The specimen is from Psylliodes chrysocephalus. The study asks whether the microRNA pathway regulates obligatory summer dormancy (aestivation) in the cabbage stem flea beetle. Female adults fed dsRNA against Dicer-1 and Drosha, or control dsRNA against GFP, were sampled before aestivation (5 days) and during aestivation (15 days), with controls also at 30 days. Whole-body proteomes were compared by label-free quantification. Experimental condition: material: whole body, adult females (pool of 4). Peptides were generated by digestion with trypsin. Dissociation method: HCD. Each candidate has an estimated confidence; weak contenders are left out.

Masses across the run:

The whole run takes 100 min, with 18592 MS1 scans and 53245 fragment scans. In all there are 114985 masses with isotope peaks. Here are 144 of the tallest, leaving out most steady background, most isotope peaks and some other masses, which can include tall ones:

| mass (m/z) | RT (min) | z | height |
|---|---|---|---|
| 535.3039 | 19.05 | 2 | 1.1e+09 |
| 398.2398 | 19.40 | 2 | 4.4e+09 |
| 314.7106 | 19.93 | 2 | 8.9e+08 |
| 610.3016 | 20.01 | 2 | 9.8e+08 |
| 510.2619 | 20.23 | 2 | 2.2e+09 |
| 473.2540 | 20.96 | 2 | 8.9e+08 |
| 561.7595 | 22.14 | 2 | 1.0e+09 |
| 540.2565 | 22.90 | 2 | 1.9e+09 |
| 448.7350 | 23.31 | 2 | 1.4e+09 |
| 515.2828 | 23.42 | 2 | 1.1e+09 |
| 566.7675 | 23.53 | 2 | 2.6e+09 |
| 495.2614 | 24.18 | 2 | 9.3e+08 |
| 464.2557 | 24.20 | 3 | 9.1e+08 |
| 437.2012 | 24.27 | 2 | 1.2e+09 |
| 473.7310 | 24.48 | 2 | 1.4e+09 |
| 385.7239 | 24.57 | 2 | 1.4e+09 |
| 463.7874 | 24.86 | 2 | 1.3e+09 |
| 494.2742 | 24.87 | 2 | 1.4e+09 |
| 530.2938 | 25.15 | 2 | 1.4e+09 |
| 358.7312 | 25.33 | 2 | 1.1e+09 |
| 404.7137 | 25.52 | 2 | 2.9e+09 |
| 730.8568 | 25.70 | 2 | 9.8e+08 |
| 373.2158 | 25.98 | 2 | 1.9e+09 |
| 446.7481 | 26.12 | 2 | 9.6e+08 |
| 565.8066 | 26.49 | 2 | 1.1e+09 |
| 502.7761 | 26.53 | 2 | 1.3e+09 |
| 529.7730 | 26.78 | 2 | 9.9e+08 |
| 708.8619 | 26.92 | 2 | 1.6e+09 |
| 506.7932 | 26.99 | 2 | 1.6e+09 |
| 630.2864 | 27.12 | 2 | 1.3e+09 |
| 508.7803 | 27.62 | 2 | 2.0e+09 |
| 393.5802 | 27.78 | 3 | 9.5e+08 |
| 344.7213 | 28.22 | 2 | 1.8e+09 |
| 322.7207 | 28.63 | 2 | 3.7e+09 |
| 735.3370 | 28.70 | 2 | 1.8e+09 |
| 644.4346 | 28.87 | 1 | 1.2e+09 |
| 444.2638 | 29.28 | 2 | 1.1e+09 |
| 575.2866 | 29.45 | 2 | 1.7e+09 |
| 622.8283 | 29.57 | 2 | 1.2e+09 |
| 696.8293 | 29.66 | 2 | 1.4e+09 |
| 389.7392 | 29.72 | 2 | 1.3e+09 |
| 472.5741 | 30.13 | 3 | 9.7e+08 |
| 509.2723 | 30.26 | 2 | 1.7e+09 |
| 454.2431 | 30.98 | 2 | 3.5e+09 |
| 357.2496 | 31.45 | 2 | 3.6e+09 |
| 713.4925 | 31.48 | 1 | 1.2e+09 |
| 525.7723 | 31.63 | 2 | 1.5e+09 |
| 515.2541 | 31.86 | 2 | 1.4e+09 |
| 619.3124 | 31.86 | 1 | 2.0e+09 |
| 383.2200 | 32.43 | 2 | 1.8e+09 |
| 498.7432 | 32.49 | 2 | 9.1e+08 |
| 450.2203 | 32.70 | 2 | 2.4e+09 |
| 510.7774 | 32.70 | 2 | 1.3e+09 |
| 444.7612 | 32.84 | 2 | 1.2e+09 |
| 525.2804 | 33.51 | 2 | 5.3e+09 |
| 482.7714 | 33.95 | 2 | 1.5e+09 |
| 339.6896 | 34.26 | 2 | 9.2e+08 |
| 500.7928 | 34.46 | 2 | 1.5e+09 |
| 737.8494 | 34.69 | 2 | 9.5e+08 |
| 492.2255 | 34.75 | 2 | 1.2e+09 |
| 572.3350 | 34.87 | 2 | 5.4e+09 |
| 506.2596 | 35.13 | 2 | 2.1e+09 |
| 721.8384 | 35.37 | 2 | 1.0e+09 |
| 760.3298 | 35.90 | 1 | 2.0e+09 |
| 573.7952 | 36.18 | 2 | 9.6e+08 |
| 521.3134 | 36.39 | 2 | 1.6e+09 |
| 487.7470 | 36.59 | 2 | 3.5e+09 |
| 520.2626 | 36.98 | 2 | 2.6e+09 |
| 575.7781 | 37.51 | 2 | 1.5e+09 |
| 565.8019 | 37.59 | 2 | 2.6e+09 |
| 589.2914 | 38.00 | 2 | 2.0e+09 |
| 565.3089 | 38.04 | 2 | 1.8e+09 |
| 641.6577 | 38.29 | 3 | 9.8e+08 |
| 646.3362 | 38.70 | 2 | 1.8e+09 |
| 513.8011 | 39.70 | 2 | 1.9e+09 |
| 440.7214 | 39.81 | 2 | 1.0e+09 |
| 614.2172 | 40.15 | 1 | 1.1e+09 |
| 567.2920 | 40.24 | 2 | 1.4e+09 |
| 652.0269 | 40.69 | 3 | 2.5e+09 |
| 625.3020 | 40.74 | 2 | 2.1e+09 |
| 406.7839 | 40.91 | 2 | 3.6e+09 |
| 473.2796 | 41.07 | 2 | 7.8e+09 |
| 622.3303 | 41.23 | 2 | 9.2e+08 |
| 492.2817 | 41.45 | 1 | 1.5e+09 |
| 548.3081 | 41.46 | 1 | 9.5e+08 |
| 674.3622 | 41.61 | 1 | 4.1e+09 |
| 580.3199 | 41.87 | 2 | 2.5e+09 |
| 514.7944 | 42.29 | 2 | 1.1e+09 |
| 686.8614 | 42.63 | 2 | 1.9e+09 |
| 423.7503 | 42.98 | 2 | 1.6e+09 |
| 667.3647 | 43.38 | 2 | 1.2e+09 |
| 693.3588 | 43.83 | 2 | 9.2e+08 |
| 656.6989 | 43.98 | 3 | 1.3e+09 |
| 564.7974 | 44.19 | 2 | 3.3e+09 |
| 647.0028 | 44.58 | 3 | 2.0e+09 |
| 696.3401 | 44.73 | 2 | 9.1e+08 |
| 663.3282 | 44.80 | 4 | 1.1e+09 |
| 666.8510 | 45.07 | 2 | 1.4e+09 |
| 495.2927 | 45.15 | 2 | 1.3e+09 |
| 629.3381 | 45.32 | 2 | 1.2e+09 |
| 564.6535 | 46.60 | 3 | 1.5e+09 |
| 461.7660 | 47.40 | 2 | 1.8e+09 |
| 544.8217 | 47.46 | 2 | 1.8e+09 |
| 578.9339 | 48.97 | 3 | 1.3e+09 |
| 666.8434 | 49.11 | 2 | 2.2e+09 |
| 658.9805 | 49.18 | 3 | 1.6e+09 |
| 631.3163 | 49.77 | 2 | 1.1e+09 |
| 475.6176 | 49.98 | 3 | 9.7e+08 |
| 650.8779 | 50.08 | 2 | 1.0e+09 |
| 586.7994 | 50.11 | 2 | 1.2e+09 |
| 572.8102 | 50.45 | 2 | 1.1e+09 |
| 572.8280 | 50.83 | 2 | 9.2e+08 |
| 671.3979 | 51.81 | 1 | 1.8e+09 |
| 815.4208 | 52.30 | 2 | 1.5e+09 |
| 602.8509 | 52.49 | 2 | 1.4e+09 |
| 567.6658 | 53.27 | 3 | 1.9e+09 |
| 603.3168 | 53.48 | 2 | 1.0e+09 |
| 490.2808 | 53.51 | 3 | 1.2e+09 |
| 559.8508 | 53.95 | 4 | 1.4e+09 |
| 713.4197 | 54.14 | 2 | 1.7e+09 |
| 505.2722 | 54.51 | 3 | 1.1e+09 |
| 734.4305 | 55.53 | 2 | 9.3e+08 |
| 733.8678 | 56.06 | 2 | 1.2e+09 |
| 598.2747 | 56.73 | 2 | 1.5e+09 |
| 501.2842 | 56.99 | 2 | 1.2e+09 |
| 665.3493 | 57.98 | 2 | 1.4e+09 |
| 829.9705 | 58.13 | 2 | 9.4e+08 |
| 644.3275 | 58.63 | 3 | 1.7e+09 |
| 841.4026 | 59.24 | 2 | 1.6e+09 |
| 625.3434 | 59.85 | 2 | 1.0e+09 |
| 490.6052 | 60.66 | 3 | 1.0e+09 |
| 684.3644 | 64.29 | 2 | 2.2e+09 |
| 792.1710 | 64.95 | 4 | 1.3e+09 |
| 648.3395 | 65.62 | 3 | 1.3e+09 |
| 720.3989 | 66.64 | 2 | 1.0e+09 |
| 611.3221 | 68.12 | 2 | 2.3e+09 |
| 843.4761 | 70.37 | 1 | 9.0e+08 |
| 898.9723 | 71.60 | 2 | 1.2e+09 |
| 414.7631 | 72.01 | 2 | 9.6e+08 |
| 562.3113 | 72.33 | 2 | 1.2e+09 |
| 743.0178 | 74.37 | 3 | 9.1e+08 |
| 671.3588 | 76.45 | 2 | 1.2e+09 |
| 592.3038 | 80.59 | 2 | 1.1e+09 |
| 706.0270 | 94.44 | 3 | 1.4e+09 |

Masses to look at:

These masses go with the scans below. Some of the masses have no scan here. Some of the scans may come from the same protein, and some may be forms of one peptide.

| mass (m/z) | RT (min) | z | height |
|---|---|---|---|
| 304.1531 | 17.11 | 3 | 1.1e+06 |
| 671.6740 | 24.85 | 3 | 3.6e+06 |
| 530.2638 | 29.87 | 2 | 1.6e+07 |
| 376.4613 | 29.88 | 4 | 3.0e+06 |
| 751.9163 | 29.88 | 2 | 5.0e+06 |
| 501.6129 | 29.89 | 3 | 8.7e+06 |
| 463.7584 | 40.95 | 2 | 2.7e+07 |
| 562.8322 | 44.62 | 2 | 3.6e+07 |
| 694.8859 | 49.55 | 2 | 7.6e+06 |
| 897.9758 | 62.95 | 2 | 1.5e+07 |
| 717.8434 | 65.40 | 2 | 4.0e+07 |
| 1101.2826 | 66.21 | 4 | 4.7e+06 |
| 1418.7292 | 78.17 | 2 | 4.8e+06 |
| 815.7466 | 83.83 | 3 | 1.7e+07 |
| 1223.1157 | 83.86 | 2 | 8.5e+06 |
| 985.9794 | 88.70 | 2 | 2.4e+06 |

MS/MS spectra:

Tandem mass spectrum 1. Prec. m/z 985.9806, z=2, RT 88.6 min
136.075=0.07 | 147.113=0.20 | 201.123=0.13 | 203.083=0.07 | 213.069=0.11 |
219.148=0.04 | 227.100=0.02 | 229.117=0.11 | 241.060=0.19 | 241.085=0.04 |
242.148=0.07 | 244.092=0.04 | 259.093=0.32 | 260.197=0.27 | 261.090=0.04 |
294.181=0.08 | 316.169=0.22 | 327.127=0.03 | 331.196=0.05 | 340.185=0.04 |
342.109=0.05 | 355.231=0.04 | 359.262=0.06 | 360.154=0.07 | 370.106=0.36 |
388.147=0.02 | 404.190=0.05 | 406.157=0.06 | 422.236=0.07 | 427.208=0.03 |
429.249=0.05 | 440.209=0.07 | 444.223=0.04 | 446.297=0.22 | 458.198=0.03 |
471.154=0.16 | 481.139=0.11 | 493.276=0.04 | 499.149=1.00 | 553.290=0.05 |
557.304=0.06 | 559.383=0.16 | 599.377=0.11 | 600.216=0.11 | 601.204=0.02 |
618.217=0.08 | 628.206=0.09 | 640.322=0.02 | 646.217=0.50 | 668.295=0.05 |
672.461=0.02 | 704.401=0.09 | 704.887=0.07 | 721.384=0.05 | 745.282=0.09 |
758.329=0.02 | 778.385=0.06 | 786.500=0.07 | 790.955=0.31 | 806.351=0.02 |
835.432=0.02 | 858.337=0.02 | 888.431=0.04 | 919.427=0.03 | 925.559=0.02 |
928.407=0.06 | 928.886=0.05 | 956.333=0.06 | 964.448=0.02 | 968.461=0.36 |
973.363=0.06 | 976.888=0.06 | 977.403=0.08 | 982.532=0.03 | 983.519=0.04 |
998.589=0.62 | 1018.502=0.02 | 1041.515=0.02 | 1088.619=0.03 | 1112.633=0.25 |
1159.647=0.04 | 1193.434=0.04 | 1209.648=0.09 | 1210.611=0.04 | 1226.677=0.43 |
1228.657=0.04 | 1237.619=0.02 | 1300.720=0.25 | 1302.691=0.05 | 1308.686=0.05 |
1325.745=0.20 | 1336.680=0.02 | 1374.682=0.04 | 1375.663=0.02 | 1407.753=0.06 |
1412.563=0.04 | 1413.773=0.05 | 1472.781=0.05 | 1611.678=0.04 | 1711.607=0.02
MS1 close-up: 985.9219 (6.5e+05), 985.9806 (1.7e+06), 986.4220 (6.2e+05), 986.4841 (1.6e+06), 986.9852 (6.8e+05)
Assignments:
ion	m/z
y1	147.11
y2	260.20
y3	359.26
y4	446.30
y5	559.38
y6	672.46
y7	786.50
y9	998.59
y10	1112.63
y11	1226.68
y12	1325.75
b2	241.06
b3	370.11
b4	499.15
b5	646.22
b6	745.28
b8	973.36
b12	1412.56
y11-NH3	1209.65
b4-H2O	481.14
b5-H2O	628.21
b8-NH3	956.33
a2	213.07
a3	342.11
a4	471.15
int(LS)	201.12
int(PE)	227.10
int(EE)	259.09
int(NPD)	327.13
Possible sequences:
1) C(pyrocam)PEEFVNNPDNILSVLK (75%)

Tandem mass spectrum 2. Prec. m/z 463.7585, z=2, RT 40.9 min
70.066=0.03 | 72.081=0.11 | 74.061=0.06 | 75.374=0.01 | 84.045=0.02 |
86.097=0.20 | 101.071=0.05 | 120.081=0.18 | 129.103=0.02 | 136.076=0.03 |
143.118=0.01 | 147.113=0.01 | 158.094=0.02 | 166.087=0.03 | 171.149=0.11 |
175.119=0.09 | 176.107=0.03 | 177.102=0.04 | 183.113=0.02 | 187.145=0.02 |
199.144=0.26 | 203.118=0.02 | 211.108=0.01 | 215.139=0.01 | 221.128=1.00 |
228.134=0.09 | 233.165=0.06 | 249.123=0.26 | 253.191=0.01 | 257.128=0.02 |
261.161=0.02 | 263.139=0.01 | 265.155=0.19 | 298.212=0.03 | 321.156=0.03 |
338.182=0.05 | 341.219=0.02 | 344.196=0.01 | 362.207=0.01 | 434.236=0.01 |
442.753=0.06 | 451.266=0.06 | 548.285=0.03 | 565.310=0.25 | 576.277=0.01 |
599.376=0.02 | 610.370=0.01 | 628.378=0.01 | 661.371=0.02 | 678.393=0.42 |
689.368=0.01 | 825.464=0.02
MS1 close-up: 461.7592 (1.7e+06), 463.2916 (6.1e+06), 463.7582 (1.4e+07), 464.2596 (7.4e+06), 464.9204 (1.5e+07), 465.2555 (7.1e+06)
Assignments:
ion	m/z
y1	175.12
y2	338.18
y3	451.27
y4	565.31
y5	678.39
y6	825.46
b2	249.12
b3	362.21
y1-NH3	158.09
y2-NH3	321.16
y3-NH3	434.24
y4-NH3	548.29
y5-NH3	661.37
b3-H2O	344.20
a1	74.06
a2	221.13
int(LN)	228.13
int(FL-CO)	233.17
int(FL)	261.16
int(LNL)	341.22
imm. L/I	86.10
imm. F	120.08
imm. Y	136.08
Possible sequences:
1) TFLNLYR (99%)

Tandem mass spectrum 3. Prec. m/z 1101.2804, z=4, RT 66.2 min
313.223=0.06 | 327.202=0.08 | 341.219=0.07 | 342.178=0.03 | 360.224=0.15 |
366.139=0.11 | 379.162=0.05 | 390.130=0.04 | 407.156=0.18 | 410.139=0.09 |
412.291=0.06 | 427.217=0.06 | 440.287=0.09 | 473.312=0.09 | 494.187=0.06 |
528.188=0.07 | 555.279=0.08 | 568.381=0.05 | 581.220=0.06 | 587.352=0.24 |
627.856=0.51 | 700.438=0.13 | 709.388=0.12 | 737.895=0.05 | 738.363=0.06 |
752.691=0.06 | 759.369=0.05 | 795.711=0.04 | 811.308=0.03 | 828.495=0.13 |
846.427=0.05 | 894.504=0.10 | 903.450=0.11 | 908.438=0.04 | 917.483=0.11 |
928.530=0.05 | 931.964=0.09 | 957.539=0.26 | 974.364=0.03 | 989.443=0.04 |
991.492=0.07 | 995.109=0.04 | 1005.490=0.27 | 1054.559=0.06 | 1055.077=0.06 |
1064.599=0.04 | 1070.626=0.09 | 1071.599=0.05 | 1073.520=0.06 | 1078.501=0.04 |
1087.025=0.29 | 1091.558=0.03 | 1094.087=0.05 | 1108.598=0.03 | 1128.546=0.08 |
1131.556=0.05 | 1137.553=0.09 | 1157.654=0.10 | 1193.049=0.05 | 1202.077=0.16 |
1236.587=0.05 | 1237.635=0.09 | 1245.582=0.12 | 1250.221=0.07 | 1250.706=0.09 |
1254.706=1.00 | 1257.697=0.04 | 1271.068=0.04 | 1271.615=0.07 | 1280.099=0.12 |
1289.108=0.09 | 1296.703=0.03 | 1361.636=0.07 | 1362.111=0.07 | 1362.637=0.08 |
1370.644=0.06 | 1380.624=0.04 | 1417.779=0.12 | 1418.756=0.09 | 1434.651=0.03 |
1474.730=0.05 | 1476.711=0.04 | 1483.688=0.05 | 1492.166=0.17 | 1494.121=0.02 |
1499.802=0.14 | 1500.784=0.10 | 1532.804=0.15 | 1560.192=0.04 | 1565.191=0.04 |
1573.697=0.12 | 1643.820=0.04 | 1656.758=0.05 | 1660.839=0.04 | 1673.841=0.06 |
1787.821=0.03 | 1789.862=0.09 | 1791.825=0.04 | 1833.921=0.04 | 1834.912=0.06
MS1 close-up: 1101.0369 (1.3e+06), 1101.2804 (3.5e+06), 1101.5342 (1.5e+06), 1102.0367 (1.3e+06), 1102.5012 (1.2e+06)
Assignments:
ion	m/z
y3	360.22
y4	473.31
y5	587.35
y6	700.44
y7	828.50
y8	957.54
y9	1070.63
y10	1157.65
y11	1254.71
y11++	627.86
y12	1417.78
y12++	709.39
y13	1532.80
y14	1660.84
b4	341.22
b5	440.29
b6	568.38
b9	894.50
b11	1064.60
b14++	737.90
b17++	903.45
b18++	931.96
b19++	1005.49
b20++	1087.03
b21++	1137.55
b22++	1202.08
b23++	1245.58
b24++	1289.11
b25++	1370.64
b26++	1434.65
b27++	1492.17
b27+++	995.11
b28++	1573.70
y14-NH3	1643.82
b16-NH3	1673.84
b20-NH3++	1078.50
b21-H2O++	1128.55
b22-H2O++	1193.05
b23-H2O++	1236.59
b24-H2O++	1280.10
b25-H2O++	1361.64
b25-NH3++	1362.11
b27-NH3++	1483.69
b28-NH3++	1565.19
b30-H2O++	1656.76
a4	313.22
a5	412.29
int(LNV)	327.20
int(NLN)	342.18
int(SYQ)	379.16
int(YQD)	407.16
int(PSIE)	427.22
int(SYQD)	494.19
int(PSIEQ)	555.28
Possible sequences:
1) LGGIVKPNDGIC(cam)HLSEDGFYTESSYQDYPSIEQINLNVK as its M+2 isotope (99%)

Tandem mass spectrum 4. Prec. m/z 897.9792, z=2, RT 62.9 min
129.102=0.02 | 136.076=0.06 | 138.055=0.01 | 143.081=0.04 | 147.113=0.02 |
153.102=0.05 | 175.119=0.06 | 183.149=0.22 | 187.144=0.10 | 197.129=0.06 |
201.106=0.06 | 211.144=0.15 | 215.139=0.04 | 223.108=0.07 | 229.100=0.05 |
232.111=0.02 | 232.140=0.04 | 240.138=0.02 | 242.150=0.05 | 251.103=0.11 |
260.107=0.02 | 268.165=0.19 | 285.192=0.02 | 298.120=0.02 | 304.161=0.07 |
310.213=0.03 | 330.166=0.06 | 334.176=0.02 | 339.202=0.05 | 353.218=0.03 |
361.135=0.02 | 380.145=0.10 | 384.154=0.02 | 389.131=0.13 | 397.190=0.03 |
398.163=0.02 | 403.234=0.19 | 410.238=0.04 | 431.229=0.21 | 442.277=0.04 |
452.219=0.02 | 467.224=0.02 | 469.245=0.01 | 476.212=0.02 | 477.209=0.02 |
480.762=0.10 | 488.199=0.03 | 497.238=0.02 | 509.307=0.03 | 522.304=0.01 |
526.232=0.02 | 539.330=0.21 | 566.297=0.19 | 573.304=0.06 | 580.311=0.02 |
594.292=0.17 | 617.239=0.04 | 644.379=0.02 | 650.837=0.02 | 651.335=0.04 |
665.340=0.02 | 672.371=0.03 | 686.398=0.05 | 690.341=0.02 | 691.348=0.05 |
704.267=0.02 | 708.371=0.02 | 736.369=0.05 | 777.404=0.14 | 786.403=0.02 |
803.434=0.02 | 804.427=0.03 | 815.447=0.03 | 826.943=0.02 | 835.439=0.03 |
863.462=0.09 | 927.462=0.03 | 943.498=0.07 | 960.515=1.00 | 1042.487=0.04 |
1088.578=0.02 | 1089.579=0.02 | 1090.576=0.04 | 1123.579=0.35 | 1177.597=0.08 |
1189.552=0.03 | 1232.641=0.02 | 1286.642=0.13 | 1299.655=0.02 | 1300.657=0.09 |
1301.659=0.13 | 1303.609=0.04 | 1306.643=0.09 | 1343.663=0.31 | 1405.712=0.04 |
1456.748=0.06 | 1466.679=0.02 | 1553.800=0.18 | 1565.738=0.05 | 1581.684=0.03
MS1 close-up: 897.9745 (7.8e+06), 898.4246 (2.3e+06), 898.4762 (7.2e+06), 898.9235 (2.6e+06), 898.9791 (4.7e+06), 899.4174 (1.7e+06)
Assignments:
ion	m/z
y1	175.12
y2	304.16
y3	467.22
y4	580.31
y7	863.46
y8	960.52
y8++	480.76
y9	1123.58
y10	1286.64
y11	1343.66
y12	1456.75
y13	1553.80
y13++	777.40
y14++	826.94
b2	143.08
b3	242.15
b4	339.20
b6	509.31
b7	672.37
b8	835.44
a7	644.38
int(PL-CO)	183.15
int(VP)	197.13
int(PL)	211.14
int(AVP)	268.17
int(VPL)	310.21
int(LGY)	334.18
int(GYY)	384.15
int(PLGY)	431.23
int(LGYY)	497.24
int(PLGYY)	594.29
int(PLGYYP)	691.35
imm. Y	136.08
Possible sequences:
1) AAVPLGYYPPSVLYER (75%)

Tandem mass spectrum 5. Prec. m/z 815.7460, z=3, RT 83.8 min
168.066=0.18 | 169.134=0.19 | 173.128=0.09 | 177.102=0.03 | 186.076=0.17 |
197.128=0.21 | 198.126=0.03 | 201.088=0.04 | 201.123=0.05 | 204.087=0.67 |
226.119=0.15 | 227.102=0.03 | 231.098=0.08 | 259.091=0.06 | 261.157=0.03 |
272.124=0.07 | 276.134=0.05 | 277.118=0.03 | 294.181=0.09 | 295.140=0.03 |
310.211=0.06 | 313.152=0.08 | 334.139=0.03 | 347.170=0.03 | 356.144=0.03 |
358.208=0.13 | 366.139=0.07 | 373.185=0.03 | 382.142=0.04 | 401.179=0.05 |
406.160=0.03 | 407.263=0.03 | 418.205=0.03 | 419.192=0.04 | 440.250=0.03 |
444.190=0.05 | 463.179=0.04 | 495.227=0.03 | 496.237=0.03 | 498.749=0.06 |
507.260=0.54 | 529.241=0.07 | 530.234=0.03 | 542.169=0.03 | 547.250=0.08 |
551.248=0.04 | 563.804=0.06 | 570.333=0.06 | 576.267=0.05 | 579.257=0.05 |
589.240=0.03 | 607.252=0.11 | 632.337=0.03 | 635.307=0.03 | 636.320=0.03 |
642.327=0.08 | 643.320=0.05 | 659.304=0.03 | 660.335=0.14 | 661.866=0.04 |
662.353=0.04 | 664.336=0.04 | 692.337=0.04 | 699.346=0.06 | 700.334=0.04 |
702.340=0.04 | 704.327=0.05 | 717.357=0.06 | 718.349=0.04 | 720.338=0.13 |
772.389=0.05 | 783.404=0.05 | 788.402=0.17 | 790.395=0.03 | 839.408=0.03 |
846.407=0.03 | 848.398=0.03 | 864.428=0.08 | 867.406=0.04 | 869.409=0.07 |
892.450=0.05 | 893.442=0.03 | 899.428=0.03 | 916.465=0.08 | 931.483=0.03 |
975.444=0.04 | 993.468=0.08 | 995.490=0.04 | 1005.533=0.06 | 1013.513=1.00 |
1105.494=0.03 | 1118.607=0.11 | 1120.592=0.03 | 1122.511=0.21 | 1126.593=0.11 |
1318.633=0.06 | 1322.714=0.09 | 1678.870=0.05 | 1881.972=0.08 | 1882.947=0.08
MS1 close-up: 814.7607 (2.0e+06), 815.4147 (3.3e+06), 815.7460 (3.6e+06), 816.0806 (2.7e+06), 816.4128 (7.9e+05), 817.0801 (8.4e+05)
Assignments:
ion	m/z
y2	294.18
y3	407.26
y4	570.33
y6	788.40
y7	916.47
y8	1013.51
y8++	507.26
y9	1126.59
y9++	563.80
y11	1322.71
y11++	661.87
b2	201.09
b3	272.12
b4	419.19
b5	547.25
b6	660.34
b7	717.36
b8	864.43
b9	993.47
b10	1122.51
b12	1318.63
y7-NH3	899.43
y8-H2O	995.49
y8-NH3++	498.75
b4-H2O	401.18
b5-H2O	529.24
b6-H2O	642.33
b7-H2O	699.35
b7-NH3	700.33
b8-H2O	846.41
b9-H2O	975.44
b10-NH3	1105.49
a6	632.34
int(PV-CO)	169.13
int(PV)	197.13
int(PQ-CO)	198.13
int(PQ)	226.12
int(EP)	227.10
int(EE-CO)	231.10
int(EE)	259.09
int(FQ)	276.13
int(FE)	277.12
int(PQS-H2O)	295.14
int(PVI)	310.21
int(PQS)	313.15
int(GFE)	334.14
int(AFQ)	347.17
int(EEP)	356.14
int(SMY)	382.14
int(FEE)	406.16
int(PQSM)	444.19
int(SMYI)	495.23
int(PQSMY)	607.25
int(PQSMYI)	720.34
Possible sequences:
1) EAAFQLGFEEPVIPQSMYIFK as its M+1 isotope (99%)

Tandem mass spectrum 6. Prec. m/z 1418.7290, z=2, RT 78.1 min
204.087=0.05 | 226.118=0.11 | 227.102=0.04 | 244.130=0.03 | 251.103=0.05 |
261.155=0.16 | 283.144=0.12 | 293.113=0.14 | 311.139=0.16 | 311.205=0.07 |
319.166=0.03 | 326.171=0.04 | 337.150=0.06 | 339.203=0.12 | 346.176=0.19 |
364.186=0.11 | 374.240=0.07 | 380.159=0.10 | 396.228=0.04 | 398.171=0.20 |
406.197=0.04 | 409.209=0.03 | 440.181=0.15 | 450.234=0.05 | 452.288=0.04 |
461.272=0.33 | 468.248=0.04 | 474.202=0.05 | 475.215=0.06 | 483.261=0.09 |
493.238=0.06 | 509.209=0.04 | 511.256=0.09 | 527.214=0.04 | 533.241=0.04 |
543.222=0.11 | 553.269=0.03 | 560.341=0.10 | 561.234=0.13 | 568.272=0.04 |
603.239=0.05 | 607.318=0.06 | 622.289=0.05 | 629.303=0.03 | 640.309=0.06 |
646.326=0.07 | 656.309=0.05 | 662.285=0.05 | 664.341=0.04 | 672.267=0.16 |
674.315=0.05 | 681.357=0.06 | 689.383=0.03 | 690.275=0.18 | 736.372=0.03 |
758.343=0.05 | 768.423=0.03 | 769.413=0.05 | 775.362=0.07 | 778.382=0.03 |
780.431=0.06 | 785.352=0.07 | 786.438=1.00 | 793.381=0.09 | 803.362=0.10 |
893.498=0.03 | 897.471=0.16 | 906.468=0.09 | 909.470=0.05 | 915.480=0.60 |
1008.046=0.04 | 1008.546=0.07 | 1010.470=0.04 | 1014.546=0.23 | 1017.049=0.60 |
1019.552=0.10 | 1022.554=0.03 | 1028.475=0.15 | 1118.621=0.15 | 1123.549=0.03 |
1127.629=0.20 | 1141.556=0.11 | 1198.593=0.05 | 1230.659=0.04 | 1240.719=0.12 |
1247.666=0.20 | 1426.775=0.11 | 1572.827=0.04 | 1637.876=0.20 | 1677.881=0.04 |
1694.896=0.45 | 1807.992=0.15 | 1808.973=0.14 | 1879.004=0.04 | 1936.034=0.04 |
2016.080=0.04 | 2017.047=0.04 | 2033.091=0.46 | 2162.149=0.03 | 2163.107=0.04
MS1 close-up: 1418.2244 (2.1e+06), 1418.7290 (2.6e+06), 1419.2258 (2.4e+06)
Assignments:
ion	m/z
y2	261.16
y3	374.24
y4	461.27
y5	560.34
y6	689.38
y7	786.44
y8	915.48
y9	1014.55
y10	1127.63
y11	1240.72
y13	1426.78
y15	1637.88
y16	1694.90
y17	1807.99
y18	1879.00
y19	1936.03
y20	2033.09
y20++	1017.05
y21	2162.15
b3	364.19
b4	511.26
b5	674.32
b6	803.36
b9	1028.48
b10	1141.56
y2-NH3	244.13
y7-H2O	768.42
y7-NH3	769.41
y8-H2O	897.47
y16-NH3	1677.88
y20-NH3	2016.08
y20-H2O++	1008.05
b3-H2O	346.18
b5-H2O	656.31
b6-H2O	785.35
b9-H2O	1010.47
b10-H2O	1123.55
a4	483.26
a5	646.33
a6	775.36
int(PGA)	226.12
int(EP)	227.10
int(SY)	251.10
int(YF-CO)	283.14
int(YE)	293.11
int(YF)	311.14
int(VEP)	326.17
int(PGAL)	339.20
int(SYF-H2O)	380.16
int(PGALG)	396.23
int(SYF)	398.17
int(FYE)	440.18
int(YFY)	474.20
int(SYFY)	561.23
y20-H2O++ isotope	1008.55
Possible sequences:
1) ISYFYEPGALGPNGELLVEPEVSLNK as its M+1 isotope (99%)

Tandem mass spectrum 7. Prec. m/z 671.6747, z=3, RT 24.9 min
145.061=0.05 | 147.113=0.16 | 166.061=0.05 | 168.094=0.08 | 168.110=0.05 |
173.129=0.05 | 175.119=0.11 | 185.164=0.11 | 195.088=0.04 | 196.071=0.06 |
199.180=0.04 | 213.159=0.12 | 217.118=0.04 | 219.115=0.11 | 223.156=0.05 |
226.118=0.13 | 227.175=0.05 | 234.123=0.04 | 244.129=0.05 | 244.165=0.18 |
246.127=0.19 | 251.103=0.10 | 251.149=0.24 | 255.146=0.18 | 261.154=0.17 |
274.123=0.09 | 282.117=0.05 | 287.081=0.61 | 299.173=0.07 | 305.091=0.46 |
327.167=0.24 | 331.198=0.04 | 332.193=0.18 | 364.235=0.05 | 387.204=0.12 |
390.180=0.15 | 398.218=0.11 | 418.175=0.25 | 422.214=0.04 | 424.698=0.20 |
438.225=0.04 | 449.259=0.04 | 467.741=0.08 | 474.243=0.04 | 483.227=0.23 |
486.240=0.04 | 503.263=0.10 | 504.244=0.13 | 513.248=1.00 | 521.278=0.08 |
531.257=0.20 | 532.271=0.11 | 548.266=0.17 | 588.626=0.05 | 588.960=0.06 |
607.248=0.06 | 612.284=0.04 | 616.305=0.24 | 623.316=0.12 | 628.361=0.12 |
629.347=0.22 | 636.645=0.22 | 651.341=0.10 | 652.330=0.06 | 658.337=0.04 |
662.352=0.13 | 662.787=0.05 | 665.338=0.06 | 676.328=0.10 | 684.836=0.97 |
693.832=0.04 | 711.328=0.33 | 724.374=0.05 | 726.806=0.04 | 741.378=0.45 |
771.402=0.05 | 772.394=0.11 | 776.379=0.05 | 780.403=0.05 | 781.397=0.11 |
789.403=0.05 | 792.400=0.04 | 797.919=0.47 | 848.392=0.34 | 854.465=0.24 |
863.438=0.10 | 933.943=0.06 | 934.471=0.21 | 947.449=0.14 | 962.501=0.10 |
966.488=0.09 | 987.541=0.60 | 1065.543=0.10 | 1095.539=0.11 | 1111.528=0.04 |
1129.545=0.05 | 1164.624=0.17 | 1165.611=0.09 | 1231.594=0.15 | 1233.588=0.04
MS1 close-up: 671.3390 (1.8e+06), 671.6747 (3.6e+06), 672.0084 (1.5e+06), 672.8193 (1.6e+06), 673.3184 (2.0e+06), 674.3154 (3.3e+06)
Assignments:
ion	m/z
y1	147.11
y2	261.15
y3	332.19
y5	548.27
y6	711.33
y7	848.39
y7++	424.70
y8	947.45
y11	1231.59
y11++	616.31
y12++	684.84
y13++	741.38
y14++	797.92
y15++	854.47
y16++	934.47
y16+++	623.32
y17+++	652.33
b2	145.06
b3	305.09
b4	418.18
b5	531.26
b7	781.40
b9	966.49
b10	1065.54
b11	1164.62
b12++	651.34
b14++	776.38
y2-NH3	244.13
y12-NH3++	676.33
y14-NH3++	789.40
b3-H2O	287.08
b5-H2O	513.25
a4	390.18
a5	503.26
precursor-H2O+++	665.34
int(HG)	195.09
int(IL-CO)	199.18
int(IH-CO)	223.16
int(IL)	227.18
int(C(cam)I-CO)	246.13
int(YS)	251.10
int(IH)	251.15
int(C(cam)I)	274.12
int(LIH)	364.24
int(C(cam)IL)	387.20
int(HGQV)	422.21
Possible sequences:
1) GSC(cam)ILIHGQVVHYSEANK as its M+1 isotope (99%)

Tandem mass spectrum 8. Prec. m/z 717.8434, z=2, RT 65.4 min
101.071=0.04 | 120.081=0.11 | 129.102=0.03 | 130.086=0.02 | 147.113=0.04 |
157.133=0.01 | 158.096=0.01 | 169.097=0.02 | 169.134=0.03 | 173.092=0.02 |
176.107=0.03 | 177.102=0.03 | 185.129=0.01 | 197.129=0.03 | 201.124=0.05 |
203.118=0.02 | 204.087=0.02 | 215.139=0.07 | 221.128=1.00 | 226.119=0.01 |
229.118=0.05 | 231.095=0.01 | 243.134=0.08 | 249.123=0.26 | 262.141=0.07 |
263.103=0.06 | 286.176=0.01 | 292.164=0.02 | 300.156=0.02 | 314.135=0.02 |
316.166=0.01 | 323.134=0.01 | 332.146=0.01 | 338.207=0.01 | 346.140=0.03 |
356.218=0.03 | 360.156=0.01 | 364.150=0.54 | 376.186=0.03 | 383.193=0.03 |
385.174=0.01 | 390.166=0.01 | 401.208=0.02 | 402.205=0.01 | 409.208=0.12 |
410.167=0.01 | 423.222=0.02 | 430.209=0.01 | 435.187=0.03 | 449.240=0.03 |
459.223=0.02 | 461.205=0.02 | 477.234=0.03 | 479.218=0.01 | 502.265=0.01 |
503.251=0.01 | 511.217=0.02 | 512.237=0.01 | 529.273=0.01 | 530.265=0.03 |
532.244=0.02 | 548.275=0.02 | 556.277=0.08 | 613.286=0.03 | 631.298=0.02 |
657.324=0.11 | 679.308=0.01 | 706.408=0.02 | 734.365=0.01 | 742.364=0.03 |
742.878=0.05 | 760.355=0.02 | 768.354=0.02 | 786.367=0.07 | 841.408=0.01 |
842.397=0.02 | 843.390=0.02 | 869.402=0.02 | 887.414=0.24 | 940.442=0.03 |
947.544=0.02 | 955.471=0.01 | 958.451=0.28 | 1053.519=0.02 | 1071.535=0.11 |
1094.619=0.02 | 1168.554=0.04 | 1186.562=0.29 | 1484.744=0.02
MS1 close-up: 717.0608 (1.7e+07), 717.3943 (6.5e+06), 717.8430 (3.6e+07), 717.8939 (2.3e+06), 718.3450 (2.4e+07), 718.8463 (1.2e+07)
Assignments:
ion	m/z
y1	147.11
y2	262.14
y3	409.21
y4	556.28
y5	657.32
y6	786.37
y7	887.41
y8	958.45
y9	1071.54
y10	1186.56
b2	249.12
b3	364.15
b4	477.23
b5	548.28
y1-H2O	129.10
y1-NH3	130.09
y6-H2O	768.35
y6-NH3++	385.17
y7-H2O	869.40
y8-H2O	940.44
y9-H2O	1053.52
y10-H2O	1168.55
b3-H2O	346.14
b4-H2O	459.22
b5-H2O	530.27
b7-H2O	760.36
a2	221.13
a4	449.24
int(LA-CO)	157.13
int(AT)	173.09
int(LA)	185.13
int(DL-CO)	201.12
int(DL)	229.12
int(TE)	231.10
int(FD)	263.10
int(LAT)	286.18
int(DLA)	300.16
int(TET-H2O)	314.14
int(TET)	332.15
int(FDL)	376.19
int(TFFD)	511.22
imm. F	120.08
Possible sequences:
1) TFDLATETFFDK (99%)

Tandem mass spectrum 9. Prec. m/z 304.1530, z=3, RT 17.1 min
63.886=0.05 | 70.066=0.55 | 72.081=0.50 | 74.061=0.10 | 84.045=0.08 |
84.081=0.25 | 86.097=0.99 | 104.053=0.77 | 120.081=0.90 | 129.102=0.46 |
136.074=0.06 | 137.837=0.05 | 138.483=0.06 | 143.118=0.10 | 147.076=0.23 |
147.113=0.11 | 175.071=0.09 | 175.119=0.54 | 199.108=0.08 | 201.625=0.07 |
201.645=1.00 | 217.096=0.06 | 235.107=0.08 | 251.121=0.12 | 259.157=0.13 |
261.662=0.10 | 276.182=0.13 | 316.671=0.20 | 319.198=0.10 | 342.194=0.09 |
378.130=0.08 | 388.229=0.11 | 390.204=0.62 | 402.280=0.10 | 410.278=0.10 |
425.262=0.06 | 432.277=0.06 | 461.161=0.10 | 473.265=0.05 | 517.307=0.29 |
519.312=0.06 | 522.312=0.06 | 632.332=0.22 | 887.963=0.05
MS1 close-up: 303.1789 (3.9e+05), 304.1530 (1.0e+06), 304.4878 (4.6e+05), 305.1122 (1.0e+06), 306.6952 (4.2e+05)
Assignments:
ion	m/z
y1	175.12
y3	402.28
y3++	201.65
y4	517.31
y4++	259.16
y5	632.33
y5++	316.67
y6++	390.20
a2	251.12
int(FDD)	378.13
imm. V	72.08
imm. K-NH3	84.08
imm. M	104.05
imm. F	120.08
Possible sequences:
1) MFDDVKR (99%)

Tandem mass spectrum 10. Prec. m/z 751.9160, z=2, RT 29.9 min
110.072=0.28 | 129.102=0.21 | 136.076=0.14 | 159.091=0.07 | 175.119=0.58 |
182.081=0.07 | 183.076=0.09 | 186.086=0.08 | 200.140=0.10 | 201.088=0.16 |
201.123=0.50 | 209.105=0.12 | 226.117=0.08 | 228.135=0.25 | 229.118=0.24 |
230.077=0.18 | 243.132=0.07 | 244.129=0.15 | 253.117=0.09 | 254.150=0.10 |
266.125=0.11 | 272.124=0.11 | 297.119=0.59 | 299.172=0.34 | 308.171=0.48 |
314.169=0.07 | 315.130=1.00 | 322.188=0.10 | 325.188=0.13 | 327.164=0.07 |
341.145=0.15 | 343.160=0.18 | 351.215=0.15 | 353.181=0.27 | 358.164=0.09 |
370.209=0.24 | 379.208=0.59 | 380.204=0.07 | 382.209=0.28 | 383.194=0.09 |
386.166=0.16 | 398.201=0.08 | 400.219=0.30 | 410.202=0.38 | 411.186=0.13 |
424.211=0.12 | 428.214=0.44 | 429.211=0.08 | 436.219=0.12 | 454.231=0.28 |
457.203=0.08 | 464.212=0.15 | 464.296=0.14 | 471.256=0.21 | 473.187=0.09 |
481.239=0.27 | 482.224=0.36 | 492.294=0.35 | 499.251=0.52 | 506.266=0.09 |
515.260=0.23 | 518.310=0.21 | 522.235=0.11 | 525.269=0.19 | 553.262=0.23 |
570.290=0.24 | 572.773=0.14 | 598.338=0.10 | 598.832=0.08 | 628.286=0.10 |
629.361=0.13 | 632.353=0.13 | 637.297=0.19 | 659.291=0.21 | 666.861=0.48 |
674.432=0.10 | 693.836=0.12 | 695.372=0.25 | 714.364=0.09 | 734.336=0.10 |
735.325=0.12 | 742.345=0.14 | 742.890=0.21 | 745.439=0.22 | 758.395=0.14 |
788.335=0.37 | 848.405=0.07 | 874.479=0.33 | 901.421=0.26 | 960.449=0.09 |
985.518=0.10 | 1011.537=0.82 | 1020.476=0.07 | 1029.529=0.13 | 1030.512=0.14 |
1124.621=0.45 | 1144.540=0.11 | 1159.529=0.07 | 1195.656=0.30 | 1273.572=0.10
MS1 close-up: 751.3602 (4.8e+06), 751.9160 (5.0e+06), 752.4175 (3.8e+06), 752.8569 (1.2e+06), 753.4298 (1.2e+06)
Assignments:
ion	m/z
y1	175.12
y2	322.19
y4	518.31
y5	632.35
y6	745.44
y7	874.48
y8	1011.54
y8++	506.27
y9	1124.62
y10	1195.66
y10++	598.34
y11++	666.86
y12++	695.37
b3	308.17
b4	379.21
b5	492.29
b7	758.40
b9	985.52
a4	351.22
a5	464.30
int(GHA)	266.13
int(LNP)	325.19
int(ELNP)	454.23
imm. H	110.07
Possible sequences:
1) IGHALHELNPVFR (99%)

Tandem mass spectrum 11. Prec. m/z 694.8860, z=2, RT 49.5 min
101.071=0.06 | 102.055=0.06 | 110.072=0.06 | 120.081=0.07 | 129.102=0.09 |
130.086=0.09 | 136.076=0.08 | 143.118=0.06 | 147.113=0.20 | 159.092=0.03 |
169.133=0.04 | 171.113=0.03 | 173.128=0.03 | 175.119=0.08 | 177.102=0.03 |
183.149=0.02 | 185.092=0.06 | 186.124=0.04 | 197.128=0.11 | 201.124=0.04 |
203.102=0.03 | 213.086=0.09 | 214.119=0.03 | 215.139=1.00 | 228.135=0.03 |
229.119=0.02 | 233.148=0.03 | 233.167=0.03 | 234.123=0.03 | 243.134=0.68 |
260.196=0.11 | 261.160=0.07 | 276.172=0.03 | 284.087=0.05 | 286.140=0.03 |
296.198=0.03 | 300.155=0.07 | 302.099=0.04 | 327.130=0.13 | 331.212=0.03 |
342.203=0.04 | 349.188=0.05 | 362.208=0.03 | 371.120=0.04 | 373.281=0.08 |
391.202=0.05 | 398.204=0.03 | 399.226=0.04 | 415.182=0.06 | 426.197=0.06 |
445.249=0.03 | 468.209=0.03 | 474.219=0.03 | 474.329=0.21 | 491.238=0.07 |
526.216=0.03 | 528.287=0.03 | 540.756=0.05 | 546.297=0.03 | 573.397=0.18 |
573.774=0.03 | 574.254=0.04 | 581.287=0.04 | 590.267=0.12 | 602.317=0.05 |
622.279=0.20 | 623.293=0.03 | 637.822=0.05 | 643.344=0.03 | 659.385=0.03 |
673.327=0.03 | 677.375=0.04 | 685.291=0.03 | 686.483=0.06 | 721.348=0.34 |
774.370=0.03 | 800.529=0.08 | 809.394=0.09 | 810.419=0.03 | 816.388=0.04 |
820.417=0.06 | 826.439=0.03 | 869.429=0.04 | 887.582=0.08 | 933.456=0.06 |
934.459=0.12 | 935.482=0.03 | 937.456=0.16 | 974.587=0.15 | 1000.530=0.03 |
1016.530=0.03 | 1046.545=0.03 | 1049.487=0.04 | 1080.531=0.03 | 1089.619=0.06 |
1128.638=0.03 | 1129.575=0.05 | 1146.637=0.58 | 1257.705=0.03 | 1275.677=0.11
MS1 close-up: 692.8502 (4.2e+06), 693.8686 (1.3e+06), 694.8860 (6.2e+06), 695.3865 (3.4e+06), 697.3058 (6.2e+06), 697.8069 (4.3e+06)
Assignments:
ion	m/z
y1	147.11
y2	260.20
y3	373.28
y4	474.33
y5	573.40
y6	686.48
y7	800.53
y9	974.59
y10	1089.62
y11	1146.64
y12	1275.68
b2	243.13
b3	300.16
b4	415.18
b11	1129.58
y1-H2O	129.10
y1-NH3	130.09
a2	215.14
int(VT-CO)	173.13
int(VT)	201.12
int(NI)	228.14
int(EGD-H2O)	284.09
int(EGD)	302.10
imm. E	102.06
Possible sequences:
1) LEGDSSNIVTLIK (99%)

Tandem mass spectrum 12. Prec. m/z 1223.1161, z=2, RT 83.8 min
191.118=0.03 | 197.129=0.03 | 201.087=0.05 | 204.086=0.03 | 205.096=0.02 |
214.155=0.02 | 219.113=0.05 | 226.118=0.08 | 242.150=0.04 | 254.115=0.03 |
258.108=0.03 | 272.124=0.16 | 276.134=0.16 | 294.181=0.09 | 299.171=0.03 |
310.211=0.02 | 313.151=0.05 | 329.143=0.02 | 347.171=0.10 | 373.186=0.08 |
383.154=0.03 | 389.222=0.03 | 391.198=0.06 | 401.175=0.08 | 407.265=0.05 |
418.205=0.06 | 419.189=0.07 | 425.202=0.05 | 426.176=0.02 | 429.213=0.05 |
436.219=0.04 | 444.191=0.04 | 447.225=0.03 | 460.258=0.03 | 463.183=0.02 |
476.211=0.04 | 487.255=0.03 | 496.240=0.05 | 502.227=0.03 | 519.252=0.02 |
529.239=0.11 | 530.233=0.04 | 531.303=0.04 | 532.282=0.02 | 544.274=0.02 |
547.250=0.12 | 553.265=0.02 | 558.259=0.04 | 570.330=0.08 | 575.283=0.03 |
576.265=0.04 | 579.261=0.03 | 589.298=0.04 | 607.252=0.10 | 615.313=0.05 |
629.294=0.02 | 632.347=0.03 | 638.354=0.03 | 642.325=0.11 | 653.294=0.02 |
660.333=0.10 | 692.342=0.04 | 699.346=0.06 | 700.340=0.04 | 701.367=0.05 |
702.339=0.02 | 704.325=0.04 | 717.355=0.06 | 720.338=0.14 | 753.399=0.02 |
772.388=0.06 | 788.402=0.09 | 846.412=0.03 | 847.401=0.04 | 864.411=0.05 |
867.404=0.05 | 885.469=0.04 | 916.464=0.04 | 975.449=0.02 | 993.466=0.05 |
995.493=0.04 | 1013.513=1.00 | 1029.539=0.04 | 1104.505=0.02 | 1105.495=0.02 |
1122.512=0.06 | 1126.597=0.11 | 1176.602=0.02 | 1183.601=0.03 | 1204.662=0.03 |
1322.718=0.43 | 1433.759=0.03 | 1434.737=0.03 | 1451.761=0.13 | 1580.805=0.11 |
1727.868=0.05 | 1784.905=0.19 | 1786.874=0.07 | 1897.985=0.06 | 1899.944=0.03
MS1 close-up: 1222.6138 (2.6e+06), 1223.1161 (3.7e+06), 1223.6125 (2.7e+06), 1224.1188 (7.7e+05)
Assignments:
ion	m/z
y2	294.18
y3	407.27
y4	570.33
y5	701.37
y6	788.40
y7	916.46
y8	1013.51
y9	1126.60
y11	1322.72
y12	1451.76
y13	1580.81
y14	1727.87
y15	1784.91
y16	1897.99
b2	201.09
b3	272.12
b4	419.19
b5	547.25
b6	660.33
b7	717.36
b9	993.47
b10	1122.51
y8-H2O	995.49
y12-H2O	1433.76
y12-NH3	1434.74
b3-H2O	254.12
b5-H2O	529.24
b6-H2O	642.33
b7-H2O	699.35
b8-H2O	846.41
b8-NH3	847.40
b9-H2O	975.45
b10-H2O	1104.51
b10-NH3	1105.50
a4	391.20
int(AF-CO)	191.12
int(PV)	197.13
int(GF)	205.10
int(QL-CO)	214.16
int(AF)	219.11
int(PQ)	226.12
int(QL)	242.15
int(FQ)	276.13
int(QLG)	299.17
int(PVI)	310.21
int(PQS)	313.15
int(AFQ)	347.17
int(AAFQ)	418.21
int(PQSM)	444.19
int(LGFE)	447.23
int(AFQL)	460.26
int(GFEE)	463.18
int(PQSMY)	607.25
int(PQSMYI)	720.34
Possible sequences:
1) EAAFQLGFEEPVIPQSMYIFK as its M+1 isotope (99%)

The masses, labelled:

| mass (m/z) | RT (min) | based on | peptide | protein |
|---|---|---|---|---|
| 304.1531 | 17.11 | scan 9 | MFDDVKR | Phytanoyl-CoA dioxygenase (A0A9P0DF52) |
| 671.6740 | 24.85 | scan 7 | GSC(cam)ILIHGQVVHYSEANK as its M+1 isotope | Phytanoyl-CoA dioxygenase (A0A9P0DF52) |
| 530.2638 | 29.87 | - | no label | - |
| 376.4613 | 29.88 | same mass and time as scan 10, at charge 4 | IGHALHELNPVFR | Phytanoyl-CoA dioxygenase (A0A9P0DF52) |
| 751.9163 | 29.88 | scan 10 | IGHALHELNPVFR | Phytanoyl-CoA dioxygenase (A0A9P0DF52) |
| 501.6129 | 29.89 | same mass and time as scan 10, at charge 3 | IGHALHELNPVFR | Phytanoyl-CoA dioxygenase (A0A9P0DF52) |
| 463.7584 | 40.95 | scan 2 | TFLNLYR | Phytanoyl-CoA dioxygenase (A0A9P0DF52) |
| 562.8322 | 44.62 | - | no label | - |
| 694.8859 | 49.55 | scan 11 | LEGDSSNIVTLIK | Integrin beta (A0A9P0CKE1) |
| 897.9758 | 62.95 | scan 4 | AAVPLGYYPPSVLYER (uncertain) | - |
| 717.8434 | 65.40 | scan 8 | TFDLATETFFDK | Complex III subunit 9 (A0A9P0D172) |
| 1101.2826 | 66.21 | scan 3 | LGGIVKPNDGIC(cam)HLSEDGFYTESSYQDYPSIEQINLNVK as its M+2 isotope | Integrin beta (A0A9P0CKE1) |
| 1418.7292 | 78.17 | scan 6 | ISYFYEPGALGPNGELLVEPEVSLNK as its M+1 isotope | Phytanoyl-CoA dioxygenase (A0A9P0DF52) |
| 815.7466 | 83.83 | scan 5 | EAAFQLGFEEPVIPQSMYIFK as its M+1 isotope | Phytanoyl-CoA dioxygenase (A0A9P0DF52) |
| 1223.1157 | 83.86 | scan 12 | EAAFQLGFEEPVIPQSMYIFK as its M+1 isotope | Phytanoyl-CoA dioxygenase (A0A9P0DF52) |
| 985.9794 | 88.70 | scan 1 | C(pyrocam)PEEFVNNPDNILSVLK (uncertain) | Integrin beta (A0A9P0CKE1), if the peptide is right |

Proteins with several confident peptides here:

- Scans 2, 5, 6, 7, 9, 10 and 12: 6 peptides of Phytanoyl-CoA dioxygenase (PSYICH_LOCUS15246, A0A9P0DF52). These scans cover residues 1-7, 71-109, 119-139, 147-164 and 195-201 of its 202 residues.
- Scans 3 and 11: 2 peptides of Integrin beta (PSYICH_LOCUS2908, A0A9P0CKE1). These scans cover residues 340-378 and 411-423 of its 862 residues. Scan 1 may belong here too.